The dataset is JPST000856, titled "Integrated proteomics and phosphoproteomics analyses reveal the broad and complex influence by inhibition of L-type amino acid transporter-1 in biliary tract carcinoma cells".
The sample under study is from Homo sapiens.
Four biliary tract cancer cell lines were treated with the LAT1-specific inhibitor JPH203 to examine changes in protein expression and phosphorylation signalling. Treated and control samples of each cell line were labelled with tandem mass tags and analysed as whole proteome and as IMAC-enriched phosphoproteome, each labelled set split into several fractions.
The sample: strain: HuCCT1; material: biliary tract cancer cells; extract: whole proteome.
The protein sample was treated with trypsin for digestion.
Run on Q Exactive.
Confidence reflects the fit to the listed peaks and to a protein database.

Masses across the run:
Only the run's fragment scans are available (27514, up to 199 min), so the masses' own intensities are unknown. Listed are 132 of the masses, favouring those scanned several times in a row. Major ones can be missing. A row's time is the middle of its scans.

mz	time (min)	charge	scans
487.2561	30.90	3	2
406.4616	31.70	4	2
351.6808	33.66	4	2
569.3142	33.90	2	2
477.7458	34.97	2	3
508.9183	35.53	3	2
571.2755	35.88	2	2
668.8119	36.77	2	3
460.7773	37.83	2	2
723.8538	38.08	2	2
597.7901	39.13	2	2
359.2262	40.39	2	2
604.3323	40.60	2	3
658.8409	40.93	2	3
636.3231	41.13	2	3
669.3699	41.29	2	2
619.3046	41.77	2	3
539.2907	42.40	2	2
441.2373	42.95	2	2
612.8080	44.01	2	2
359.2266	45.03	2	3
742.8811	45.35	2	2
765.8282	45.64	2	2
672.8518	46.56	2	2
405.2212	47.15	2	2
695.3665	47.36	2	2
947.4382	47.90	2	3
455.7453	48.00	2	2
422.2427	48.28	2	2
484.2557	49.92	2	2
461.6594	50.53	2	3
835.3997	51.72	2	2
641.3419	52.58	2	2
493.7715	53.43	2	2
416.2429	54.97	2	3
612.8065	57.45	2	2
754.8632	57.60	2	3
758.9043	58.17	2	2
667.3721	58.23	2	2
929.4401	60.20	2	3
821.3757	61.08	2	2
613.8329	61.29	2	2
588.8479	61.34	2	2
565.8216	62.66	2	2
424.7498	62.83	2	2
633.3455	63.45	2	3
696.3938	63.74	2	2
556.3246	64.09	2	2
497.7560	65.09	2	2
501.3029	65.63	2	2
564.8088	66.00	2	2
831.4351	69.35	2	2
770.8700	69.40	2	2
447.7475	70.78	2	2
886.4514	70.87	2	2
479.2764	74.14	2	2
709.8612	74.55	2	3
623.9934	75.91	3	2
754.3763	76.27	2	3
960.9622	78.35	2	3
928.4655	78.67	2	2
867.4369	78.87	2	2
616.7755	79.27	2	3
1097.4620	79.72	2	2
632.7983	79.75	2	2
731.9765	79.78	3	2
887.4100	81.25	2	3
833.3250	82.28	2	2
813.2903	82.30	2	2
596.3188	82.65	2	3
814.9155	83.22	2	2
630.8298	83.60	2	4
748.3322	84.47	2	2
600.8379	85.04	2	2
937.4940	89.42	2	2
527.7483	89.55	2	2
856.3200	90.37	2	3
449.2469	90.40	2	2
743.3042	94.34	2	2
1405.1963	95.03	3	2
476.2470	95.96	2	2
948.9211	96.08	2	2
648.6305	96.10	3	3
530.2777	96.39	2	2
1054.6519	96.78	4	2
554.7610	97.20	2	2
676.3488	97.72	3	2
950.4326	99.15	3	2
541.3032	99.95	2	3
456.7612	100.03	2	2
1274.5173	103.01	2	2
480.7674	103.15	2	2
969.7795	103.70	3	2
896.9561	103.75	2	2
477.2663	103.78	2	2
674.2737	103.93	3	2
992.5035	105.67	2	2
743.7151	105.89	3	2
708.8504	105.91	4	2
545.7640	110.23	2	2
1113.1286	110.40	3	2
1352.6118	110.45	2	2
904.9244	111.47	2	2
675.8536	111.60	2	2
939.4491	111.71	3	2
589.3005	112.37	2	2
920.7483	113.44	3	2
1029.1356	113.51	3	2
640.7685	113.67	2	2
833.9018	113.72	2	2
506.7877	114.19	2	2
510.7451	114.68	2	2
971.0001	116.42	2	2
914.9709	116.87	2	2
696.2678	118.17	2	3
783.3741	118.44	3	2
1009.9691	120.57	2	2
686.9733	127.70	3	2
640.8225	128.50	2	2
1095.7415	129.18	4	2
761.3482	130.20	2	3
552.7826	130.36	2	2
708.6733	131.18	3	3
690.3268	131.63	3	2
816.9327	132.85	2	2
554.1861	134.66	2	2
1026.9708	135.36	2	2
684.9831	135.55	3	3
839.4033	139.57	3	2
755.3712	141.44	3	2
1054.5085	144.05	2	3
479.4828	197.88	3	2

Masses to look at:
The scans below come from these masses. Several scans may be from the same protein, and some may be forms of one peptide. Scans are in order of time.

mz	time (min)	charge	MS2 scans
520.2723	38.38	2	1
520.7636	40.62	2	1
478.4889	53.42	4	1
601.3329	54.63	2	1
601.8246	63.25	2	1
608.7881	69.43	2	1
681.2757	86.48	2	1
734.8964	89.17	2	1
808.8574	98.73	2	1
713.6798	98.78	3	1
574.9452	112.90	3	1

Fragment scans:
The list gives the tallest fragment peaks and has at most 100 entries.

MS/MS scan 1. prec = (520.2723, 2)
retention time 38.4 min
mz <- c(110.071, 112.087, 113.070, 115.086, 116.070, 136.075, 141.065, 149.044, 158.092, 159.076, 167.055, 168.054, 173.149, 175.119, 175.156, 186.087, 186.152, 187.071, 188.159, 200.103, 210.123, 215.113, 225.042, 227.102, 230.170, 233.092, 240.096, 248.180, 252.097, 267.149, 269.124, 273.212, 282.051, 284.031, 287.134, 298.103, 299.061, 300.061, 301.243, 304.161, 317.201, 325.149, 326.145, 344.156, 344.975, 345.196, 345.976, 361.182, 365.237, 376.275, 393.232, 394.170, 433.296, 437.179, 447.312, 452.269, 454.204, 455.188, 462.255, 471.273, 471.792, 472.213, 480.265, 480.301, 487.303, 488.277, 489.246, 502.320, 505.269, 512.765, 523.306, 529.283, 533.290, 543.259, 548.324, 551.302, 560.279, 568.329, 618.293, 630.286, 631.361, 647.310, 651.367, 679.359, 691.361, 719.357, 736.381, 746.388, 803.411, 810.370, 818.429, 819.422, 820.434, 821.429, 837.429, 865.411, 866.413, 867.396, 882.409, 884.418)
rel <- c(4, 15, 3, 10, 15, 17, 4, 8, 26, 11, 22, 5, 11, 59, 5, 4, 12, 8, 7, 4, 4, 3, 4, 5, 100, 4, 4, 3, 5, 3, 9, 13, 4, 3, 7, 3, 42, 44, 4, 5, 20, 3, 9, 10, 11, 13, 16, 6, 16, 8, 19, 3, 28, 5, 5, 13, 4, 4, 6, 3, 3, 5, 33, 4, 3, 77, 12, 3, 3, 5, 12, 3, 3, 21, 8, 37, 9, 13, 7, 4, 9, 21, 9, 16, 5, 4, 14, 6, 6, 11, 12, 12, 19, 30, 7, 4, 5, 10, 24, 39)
Peptide call: [+229.1629]-YSAQGER - confident
Source protein: Eukaryotic translation elongation factor 1 epsilon-1 (EEF1E1, O43324)
What each peak is:
175.119  y1
304.161  y2
361.182  y3
560.279  y5
647.310  y6
393.232  b1
480.265  b2
551.302  b3
679.359  b4
736.381  b5
158.092  y1-NH3
287.134  y2-NH3
344.156  y3-NH3
472.213  y4-NH3
630.286  y6-NH3
462.255  b2-H2O
533.290  b3-H2O
719.357  b5-NH3
365.237  a1
452.269  a2
523.306  a3
651.367  a4
112.087  imm R-NH3
136.075  imm Y
230.170  tag ion

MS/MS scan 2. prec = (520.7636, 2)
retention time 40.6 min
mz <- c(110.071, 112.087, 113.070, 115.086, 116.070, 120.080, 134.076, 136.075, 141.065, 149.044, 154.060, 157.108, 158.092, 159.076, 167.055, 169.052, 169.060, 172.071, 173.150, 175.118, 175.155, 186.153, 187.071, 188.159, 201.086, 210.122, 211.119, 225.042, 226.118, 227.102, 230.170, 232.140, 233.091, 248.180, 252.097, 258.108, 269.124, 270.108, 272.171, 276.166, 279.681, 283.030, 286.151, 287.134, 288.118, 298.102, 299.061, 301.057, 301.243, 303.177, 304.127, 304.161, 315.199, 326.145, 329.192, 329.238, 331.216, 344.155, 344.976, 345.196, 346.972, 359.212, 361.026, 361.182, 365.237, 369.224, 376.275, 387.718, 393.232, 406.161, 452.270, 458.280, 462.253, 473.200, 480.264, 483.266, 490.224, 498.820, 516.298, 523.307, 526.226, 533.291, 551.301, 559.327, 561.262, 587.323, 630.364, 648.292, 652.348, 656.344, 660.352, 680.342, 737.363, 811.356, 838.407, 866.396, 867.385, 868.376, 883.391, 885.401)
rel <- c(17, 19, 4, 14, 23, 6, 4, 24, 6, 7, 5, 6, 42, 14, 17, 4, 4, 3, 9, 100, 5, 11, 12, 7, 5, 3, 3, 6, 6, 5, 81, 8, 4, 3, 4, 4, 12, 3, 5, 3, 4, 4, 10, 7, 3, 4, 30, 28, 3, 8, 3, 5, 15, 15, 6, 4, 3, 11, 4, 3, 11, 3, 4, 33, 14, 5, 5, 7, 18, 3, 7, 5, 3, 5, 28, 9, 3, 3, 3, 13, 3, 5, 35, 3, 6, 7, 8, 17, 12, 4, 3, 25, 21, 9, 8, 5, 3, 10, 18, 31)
Against scan 1, this peptide measures about 0.98 Da heavier. The peaks in common include scan 1's b1, b2, b3, y1, y2 and y3. Moved by the same mass: scan 1's b4 to 680.342, b5 to 737.363, y5 to 561.262, y6 to 648.292.
Peptide call: [+229.1629]-YSAQ[+0.9840]GER - confident
Source protein: Eukaryotic translation elongation factor 1 epsilon-1 (EEF1E1, O43324)
What each peak is:
175.118  y1
304.161  y2
361.182  y3
490.224  y4
561.262  y5
648.292  y6
393.232  b1
480.264  b2
551.301  b3
680.342  b4
737.363  b5
157.108  y1-H2O
158.092  y1-NH3
286.151  y2-H2O
287.134  y2-NH3
344.155  y3-NH3
473.200  y4-NH3
462.253  b2-H2O
533.291  b3-H2O
365.237  a1
452.270  a2
523.307  a3
652.348  a4
258.108  AQ[+0.9840]G internal
270.108  SAQ[+0.9840]-H2O internal
288.118  SAQ[+0.9840] internal
112.087  imm R-NH3
136.075  imm Y
230.170  tag ion

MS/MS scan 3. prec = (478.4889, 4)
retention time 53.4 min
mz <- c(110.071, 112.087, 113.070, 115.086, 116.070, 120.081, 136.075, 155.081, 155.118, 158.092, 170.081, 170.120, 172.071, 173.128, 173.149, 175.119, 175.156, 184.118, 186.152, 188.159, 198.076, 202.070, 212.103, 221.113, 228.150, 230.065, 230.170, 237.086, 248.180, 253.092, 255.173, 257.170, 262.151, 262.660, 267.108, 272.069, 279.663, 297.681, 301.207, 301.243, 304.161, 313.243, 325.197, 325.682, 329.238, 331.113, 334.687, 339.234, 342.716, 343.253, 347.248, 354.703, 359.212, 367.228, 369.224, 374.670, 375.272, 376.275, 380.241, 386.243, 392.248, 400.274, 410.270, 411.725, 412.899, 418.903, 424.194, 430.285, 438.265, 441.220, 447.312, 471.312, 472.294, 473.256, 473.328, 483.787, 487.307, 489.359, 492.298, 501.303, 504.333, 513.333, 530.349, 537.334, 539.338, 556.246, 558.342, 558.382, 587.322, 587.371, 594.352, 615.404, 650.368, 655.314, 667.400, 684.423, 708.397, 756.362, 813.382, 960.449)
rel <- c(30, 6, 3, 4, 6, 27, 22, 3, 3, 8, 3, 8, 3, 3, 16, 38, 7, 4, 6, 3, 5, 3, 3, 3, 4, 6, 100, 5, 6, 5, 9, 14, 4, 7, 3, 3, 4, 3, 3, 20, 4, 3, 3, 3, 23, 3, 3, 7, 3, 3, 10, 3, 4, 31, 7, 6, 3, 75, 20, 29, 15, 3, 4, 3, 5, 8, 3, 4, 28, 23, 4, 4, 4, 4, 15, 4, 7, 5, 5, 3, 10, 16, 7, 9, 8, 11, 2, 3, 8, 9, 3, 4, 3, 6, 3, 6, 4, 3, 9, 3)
Peptide call: [+229.1629]-HAVGNNEFGTVDHER - confident
Source protein: [Pyruvate dehydrogenase [acetyl-transferring]]-phosphatase 1, mitochondrial (PDP1, Q9P0J1)
What each peak is:
175.119  y1
304.161  y2
441.220  y3
221.113  y3(2+)
556.246  y4
655.314  y5
756.362  y6
813.382  y7
960.449  y8
367.228  b1
184.118  b1(2+)
438.265  b2
537.334  b3
594.352  b4
297.681  b4(2+)
708.397  b5
354.703  b5(2+)
411.725  b6(2+)
158.092  y1-NH3
424.194  y3-NH3
339.234  a1
410.270  a2
110.071  imm H
112.087  imm R-NH3
120.081  imm F
230.170  tag ion

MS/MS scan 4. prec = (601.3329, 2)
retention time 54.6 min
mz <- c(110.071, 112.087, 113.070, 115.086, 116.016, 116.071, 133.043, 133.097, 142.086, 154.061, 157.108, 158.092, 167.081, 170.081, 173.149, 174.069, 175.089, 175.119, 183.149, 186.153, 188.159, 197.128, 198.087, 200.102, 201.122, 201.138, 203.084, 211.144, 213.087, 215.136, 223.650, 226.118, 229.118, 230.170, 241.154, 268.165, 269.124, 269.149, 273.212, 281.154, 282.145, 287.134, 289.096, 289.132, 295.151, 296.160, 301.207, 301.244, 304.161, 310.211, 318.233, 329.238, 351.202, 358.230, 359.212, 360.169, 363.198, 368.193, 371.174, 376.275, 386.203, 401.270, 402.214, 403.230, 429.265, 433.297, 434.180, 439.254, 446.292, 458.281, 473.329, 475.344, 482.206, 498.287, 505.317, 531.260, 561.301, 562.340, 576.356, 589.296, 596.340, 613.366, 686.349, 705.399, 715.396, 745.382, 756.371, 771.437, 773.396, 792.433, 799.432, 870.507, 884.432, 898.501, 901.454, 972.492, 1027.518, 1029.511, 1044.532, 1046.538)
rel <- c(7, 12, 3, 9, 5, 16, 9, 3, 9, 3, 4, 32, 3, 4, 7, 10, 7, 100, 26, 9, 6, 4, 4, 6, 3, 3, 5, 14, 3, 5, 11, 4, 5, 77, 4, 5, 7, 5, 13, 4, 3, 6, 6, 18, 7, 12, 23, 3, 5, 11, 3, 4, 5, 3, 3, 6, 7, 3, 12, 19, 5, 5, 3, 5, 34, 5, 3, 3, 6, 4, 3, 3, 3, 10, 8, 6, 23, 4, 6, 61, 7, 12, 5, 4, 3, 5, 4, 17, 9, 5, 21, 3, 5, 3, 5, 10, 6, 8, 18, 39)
Peptide call: [+229.1629]-AQC[+57.0215]PIVER - confident
Source protein: Small ribosomal subunit protein uS7 (RPS5, P46782)
What each peak is:
175.119  y1
304.161  y2
403.230  y3
613.366  y5
773.396  y6
901.454  y7
301.207  b1
429.265  b2
589.296  b3
686.349  b4
799.432  b5
898.501  b6
157.108  y1-H2O
158.092  y1-NH3
287.134  y2-NH3
386.203  y3-NH3
596.340  y5-NH3
756.371  y6-NH3
884.432  y7-NH3
273.212  a1
401.270  a2
561.301  a3
771.437  a5
870.507  a6
310.211  PIV internal
371.174  C[+57.0215]PI internal
439.254  PIVE internal
112.087  imm R-NH3
133.043  imm C(cam)
230.170  tag ion

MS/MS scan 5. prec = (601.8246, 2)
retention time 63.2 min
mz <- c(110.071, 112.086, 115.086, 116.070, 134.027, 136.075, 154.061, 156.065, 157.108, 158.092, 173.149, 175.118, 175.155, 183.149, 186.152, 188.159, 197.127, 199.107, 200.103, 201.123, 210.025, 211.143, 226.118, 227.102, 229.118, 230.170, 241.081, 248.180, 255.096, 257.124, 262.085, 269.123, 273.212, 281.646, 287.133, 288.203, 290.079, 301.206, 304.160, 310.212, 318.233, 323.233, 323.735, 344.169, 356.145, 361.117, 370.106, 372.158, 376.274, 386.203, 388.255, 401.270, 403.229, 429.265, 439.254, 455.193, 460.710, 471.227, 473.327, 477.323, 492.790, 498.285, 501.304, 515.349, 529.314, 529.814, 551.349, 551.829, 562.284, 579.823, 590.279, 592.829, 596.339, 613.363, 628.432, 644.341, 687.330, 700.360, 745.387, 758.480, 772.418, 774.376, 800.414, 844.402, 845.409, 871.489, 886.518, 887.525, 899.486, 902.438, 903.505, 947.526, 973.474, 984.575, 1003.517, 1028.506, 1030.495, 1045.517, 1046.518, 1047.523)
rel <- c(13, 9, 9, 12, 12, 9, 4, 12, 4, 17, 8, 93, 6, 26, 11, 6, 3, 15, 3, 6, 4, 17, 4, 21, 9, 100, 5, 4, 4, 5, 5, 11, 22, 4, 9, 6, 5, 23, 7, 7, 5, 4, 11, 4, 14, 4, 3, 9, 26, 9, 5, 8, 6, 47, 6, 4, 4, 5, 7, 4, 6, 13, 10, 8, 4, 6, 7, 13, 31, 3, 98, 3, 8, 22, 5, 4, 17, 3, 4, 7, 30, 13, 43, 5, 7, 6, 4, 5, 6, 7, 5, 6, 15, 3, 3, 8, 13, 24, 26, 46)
Relative to scan 4, the neutral mass is about 0.98 Da heavier. Shared peaks include that scan's b1, y1, y2, y3 and y5. Shifted by that mass: scan 4's b3 to 590.279, b4 to 687.330, b5 to 800.414, b6 to 899.486, y7 to 902.438.
Peptide call: [+229.1629]-AQ[+0.9840]C[+57.0215]PIVER - confident
Source protein: Small ribosomal subunit protein uS7 (RPS5, P46782)
What each peak is:
175.118  y1
304.160  y2
403.229  y3
613.363  y5
902.438  y7
301.206  b1
590.279  b3
687.330  b4
800.414  b5
899.486  b6
157.108  y1-H2O
158.092  y1-NH3
287.133  y2-NH3
386.203  y3-NH3
596.339  y5-NH3
273.212  a1
562.284  a3
772.418  a5
871.489  a6
310.212  PIV internal
439.254  PIVE internal
112.086  imm R-NH3
230.170  tag ion

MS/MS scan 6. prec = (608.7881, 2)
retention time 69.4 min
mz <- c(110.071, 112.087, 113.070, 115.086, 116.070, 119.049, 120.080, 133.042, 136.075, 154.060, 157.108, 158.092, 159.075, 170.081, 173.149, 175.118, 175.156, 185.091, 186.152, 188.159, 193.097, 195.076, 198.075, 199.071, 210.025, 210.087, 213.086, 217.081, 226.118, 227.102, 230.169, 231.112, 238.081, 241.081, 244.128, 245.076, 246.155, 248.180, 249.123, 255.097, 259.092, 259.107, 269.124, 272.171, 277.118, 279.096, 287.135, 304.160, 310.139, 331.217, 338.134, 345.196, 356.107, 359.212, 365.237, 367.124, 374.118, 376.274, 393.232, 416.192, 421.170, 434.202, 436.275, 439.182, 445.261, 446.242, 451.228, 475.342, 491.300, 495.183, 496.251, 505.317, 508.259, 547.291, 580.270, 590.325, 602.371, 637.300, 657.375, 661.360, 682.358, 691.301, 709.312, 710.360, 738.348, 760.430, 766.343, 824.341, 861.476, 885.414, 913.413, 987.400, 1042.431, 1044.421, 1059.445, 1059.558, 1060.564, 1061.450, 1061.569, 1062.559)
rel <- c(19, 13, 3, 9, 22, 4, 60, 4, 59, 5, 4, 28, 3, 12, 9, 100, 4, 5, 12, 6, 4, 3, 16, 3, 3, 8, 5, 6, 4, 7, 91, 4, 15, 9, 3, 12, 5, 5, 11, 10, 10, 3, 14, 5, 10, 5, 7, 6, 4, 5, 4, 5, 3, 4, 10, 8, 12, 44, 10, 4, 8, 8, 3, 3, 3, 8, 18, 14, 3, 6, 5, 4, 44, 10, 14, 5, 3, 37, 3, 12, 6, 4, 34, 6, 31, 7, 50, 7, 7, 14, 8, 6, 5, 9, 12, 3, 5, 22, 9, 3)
Peptide call: [+229.1629]-YDEEFQ[+0.9840]R - confident
Source protein: Exportin-2 (CSE1L, P55060)
What each peak is:
175.118  y1
304.160  y2
451.228  y3
580.270  y4
709.312  y5
824.341  y6
393.232  b1
508.259  b2
637.300  b3
766.343  b4
913.413  b5
157.108  y1-H2O
158.092  y1-NH3
287.135  y2-NH3
434.202  y3-NH3
691.301  y5-H2O
365.237  a1
738.348  a4
885.414  a5
217.081  DE-CO internal
241.081  EE-H2O internal
245.076  DE internal
249.123  EF-CO internal
259.092  EE internal
259.107  EF-H2O internal
277.118  EF internal
356.107  DEE-H2O internal
374.118  DEE internal
112.087  imm R-NH3
120.080  imm F
136.075  imm Y
230.169  tag ion

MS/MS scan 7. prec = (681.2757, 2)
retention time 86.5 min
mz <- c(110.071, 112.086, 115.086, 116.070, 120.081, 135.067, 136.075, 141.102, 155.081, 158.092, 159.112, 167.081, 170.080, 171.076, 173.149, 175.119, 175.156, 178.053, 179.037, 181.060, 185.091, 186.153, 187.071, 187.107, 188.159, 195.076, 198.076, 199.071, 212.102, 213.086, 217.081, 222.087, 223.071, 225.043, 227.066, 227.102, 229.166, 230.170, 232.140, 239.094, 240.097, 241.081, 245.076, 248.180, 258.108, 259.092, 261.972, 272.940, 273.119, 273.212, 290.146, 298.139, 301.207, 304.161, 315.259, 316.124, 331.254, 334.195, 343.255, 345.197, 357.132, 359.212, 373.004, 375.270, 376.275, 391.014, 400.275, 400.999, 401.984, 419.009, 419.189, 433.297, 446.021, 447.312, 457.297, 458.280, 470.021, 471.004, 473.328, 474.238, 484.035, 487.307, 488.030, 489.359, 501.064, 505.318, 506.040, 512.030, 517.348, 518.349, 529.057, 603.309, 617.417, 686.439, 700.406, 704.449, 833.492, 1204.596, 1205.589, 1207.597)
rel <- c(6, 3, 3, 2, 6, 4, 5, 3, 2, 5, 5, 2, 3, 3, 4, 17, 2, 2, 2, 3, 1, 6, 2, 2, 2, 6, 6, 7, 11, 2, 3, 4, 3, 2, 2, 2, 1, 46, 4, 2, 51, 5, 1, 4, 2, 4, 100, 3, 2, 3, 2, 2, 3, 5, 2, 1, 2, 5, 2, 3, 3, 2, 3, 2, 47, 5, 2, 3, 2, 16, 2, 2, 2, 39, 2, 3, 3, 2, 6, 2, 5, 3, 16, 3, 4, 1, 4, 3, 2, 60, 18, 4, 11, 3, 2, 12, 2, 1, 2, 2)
Peptide call: none found

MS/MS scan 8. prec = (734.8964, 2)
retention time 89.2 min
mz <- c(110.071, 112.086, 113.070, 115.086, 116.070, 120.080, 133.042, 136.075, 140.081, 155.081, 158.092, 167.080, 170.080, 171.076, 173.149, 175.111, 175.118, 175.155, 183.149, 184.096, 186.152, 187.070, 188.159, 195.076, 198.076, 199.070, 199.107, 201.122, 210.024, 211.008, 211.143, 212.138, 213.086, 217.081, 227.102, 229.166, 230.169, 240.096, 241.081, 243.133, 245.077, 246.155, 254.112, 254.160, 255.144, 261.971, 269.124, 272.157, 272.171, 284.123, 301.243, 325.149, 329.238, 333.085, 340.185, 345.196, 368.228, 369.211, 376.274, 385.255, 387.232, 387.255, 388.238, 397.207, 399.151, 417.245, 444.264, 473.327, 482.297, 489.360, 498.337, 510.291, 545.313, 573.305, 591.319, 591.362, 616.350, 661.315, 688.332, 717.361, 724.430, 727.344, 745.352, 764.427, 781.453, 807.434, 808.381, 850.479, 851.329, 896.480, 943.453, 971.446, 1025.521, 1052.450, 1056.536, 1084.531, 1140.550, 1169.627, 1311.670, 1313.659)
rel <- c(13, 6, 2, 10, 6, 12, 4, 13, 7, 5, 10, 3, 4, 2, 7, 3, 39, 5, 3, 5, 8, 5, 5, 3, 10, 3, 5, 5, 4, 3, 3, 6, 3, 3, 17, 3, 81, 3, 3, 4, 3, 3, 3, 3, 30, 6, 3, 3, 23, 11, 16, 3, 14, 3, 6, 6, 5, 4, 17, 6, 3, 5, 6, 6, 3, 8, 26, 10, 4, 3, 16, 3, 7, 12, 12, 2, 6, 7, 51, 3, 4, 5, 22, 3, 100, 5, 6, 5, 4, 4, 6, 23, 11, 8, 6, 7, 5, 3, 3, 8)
Peptide call: [+229.1629]-VDEN[+0.9840]GPELLPR - confident
Source protein: Stalled ribosome sensor GCN1 (GCN1, Q92616)
What each peak is:
175.118  y1
272.171  y2
385.255  y3
498.337  y4
724.430  y6
781.453  y7
896.480  y8
1025.521  y9
1140.550  y10
329.238  b1
444.264  b2
573.305  b3
688.332  b4
745.352  b5
971.446  b7
1084.531  b8
158.092  y1-NH3
254.160  y2-H2O
255.144  y2-NH3
368.228  y3-NH3
764.427  y7-NH3
727.344  b5-H2O
301.243  a1
545.313  a3
717.361  a5
943.453  a7
1056.536  a8
155.081  GP internal
183.149  LP-CO internal
199.107  PE-CO internal
211.143  LP internal
217.081  DE-CO internal
227.102  PE internal
243.133  EL internal
245.077  DE internal
284.123  GPE internal
340.185  PEL internal
397.207  GPEL internal
399.151  EN[+0.9840]GP internal
112.086  imm R-NH3
230.169  tag ion

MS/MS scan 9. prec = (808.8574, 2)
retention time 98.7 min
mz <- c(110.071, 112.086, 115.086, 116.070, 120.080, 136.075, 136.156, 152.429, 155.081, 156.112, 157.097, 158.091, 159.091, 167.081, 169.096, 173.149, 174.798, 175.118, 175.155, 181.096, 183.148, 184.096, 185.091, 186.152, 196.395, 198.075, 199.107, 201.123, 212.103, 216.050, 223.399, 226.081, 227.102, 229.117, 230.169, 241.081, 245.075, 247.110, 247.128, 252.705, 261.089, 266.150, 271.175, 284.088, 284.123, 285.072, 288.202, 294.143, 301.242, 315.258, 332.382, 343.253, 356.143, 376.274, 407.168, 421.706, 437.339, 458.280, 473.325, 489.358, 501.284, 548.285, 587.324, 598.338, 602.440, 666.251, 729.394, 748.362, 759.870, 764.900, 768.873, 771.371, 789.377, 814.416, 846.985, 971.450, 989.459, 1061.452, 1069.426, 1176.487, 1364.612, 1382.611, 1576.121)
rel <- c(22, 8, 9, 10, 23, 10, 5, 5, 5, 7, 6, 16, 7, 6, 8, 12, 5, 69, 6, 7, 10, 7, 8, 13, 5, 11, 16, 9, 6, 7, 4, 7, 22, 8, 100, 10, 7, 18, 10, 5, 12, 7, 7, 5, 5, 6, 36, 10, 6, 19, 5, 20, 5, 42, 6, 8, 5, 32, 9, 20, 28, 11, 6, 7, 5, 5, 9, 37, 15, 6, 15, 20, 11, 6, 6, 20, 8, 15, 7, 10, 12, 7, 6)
Peptide call: [+229.1629]-LDES[+79.9663]DAEMELR - confident
Source protein: Very-long-chain (3R)-3-hydroxyacyl-CoA dehydratase 3 (HACD3, Q9P035)
What each peak is:
175.118  y1
288.202  y2
548.285  y4
748.362  y6
343.253  b1
458.280  b2
587.324  b3
1069.426  b7
158.091  y1-NH3
271.175  y2-NH3
1061.452  y9-H3PO4
1176.487  y10-H3PO4
771.371  b5-H3PO4
971.450  b7-H3PO4
315.258  a1
759.870  p-H3PO4(2+)
112.086  imm R-NH3
230.169  tag ion

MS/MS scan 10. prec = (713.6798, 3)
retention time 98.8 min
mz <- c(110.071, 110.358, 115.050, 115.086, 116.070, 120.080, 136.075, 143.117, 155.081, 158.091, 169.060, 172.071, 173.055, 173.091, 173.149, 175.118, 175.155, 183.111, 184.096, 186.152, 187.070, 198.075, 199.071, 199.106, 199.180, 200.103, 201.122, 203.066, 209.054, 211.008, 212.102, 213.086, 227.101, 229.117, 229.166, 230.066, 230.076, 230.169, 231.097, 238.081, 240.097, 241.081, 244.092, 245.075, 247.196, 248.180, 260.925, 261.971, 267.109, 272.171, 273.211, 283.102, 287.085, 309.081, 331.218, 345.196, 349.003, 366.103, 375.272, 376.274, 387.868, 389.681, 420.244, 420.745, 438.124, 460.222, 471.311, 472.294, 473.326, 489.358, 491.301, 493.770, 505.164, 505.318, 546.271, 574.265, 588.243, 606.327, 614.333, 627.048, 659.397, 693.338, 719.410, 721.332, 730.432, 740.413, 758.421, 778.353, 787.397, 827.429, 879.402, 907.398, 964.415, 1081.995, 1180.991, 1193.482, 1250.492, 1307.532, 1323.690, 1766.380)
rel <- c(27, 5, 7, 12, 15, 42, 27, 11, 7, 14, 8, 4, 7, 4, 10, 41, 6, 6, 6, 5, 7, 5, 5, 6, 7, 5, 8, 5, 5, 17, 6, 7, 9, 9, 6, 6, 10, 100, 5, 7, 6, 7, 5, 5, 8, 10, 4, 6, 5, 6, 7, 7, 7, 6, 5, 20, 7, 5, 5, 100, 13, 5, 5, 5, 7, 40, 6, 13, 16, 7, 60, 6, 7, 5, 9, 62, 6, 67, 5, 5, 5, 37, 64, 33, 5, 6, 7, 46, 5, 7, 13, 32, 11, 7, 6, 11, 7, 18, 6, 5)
Peptide call: [+229.1629]-DDNFGEGNDGGILDDK[+229.1629] - confident
Source protein: Double-strand-break repair protein rad21 homolog (RAD21, O60216)
What each peak is:
376.274  y1
491.301  y2
606.327  y3
719.410  y4
345.196  b1
460.222  b2
574.265  b3
721.332  b4
778.353  b5
907.398  b6
964.415  b7
1193.482  b9
1307.532  b11
546.271  a3
693.338  a4
879.402  a6
115.050  GG internal
169.060  GE-H2O internal
172.071  GN internal
173.055  DG internal
187.070  GE internal
201.122  LD-CO internal
229.117  LD internal
230.076  DN internal
244.092  GEG internal
120.080  imm F
230.169  tag ion

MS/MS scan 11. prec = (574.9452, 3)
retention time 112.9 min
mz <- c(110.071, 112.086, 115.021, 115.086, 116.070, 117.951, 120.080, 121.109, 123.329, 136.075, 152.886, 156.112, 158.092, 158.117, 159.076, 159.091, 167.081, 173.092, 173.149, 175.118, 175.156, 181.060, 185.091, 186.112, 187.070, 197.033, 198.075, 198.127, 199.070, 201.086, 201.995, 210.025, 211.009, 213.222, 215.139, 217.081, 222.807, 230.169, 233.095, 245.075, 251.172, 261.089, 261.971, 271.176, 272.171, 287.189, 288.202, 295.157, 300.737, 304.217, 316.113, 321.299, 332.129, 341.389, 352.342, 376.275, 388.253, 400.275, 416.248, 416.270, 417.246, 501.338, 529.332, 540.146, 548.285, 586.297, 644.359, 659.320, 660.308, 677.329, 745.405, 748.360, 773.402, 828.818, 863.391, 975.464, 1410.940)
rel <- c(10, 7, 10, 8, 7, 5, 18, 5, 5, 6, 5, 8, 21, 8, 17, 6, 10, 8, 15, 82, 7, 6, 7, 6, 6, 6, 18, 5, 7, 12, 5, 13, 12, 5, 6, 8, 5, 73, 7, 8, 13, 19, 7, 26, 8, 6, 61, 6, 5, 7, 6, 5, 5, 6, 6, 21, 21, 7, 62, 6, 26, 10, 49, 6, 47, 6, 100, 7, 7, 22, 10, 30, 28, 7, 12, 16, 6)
Against scan 9, the neutral mass is about 106.11 Da heavier. The peaks in common include scan 9's y1, y2, y4 and y6.
Peptide call: [+229.1629]-WLDESDAEMELR - confident
Source protein: Very-long-chain (3R)-3-hydroxyacyl-CoA dehydratase 3 (HACD3, Q9P035)
What each peak is:
175.118  y1
288.202  y2
417.246  y3
548.285  y4
677.329  y5
748.360  y6
863.391  y7
416.248  b1
529.332  b2
644.359  b3
773.402  b4
975.464  b6
158.092  y1-NH3
271.176  y2-NH3
659.320  y5-H2O
388.253  a1
501.338  a2
745.405  a4
159.076  DA-CO internal
173.092  AE-CO internal
187.070  DA internal
199.070  ES-H2O internal
201.086  AE internal
217.081  ES internal
233.095  EM-CO internal
245.075  DE internal
261.089  EM internal
316.113  DAE internal
332.129  AEM internal
112.086  imm R-NH3
159.091  imm W
230.169  tag ion

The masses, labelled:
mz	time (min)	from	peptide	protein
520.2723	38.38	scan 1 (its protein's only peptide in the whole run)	[+229.1629]-YSAQGER	EEF1E1 (rests on one peptide)
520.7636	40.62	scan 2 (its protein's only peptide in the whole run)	[+229.1629]-YSAQ[+0.9840]GER	EEF1E1 (rests on one peptide)
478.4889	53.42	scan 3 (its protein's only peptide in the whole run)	[+229.1629]-HAVGNNEFGTVDHER	PDP1 (rests on one peptide)
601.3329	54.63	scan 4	[+229.1629]-AQC[+57.0215]PIVER	RPS5
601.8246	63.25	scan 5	[+229.1629]-AQ[+0.9840]C[+57.0215]PIVER	RPS5
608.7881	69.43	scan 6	[+229.1629]-YDEEFQ[+0.9840]R	CSE1L
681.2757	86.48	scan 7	unlabelled	-
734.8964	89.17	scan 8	[+229.1629]-VDEN[+0.9840]GPELLPR	GCN1
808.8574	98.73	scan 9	[+229.1629]-LDES[+79.9663]DAEMELR	HACD3
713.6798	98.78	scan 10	[+229.1629]-DDNFGEGNDGGILDDK[+229.1629]	RAD21
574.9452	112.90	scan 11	[+229.1629]-WLDESDAEMELR	HACD3

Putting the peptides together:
- Scans 9 and 11: 2 peptides of Very-long-chain (3R)-3-hydroxyacyl-CoA dehydratase 3 (HACD3, Q9P035). These scans cover residues 110-121 of its 362 residues.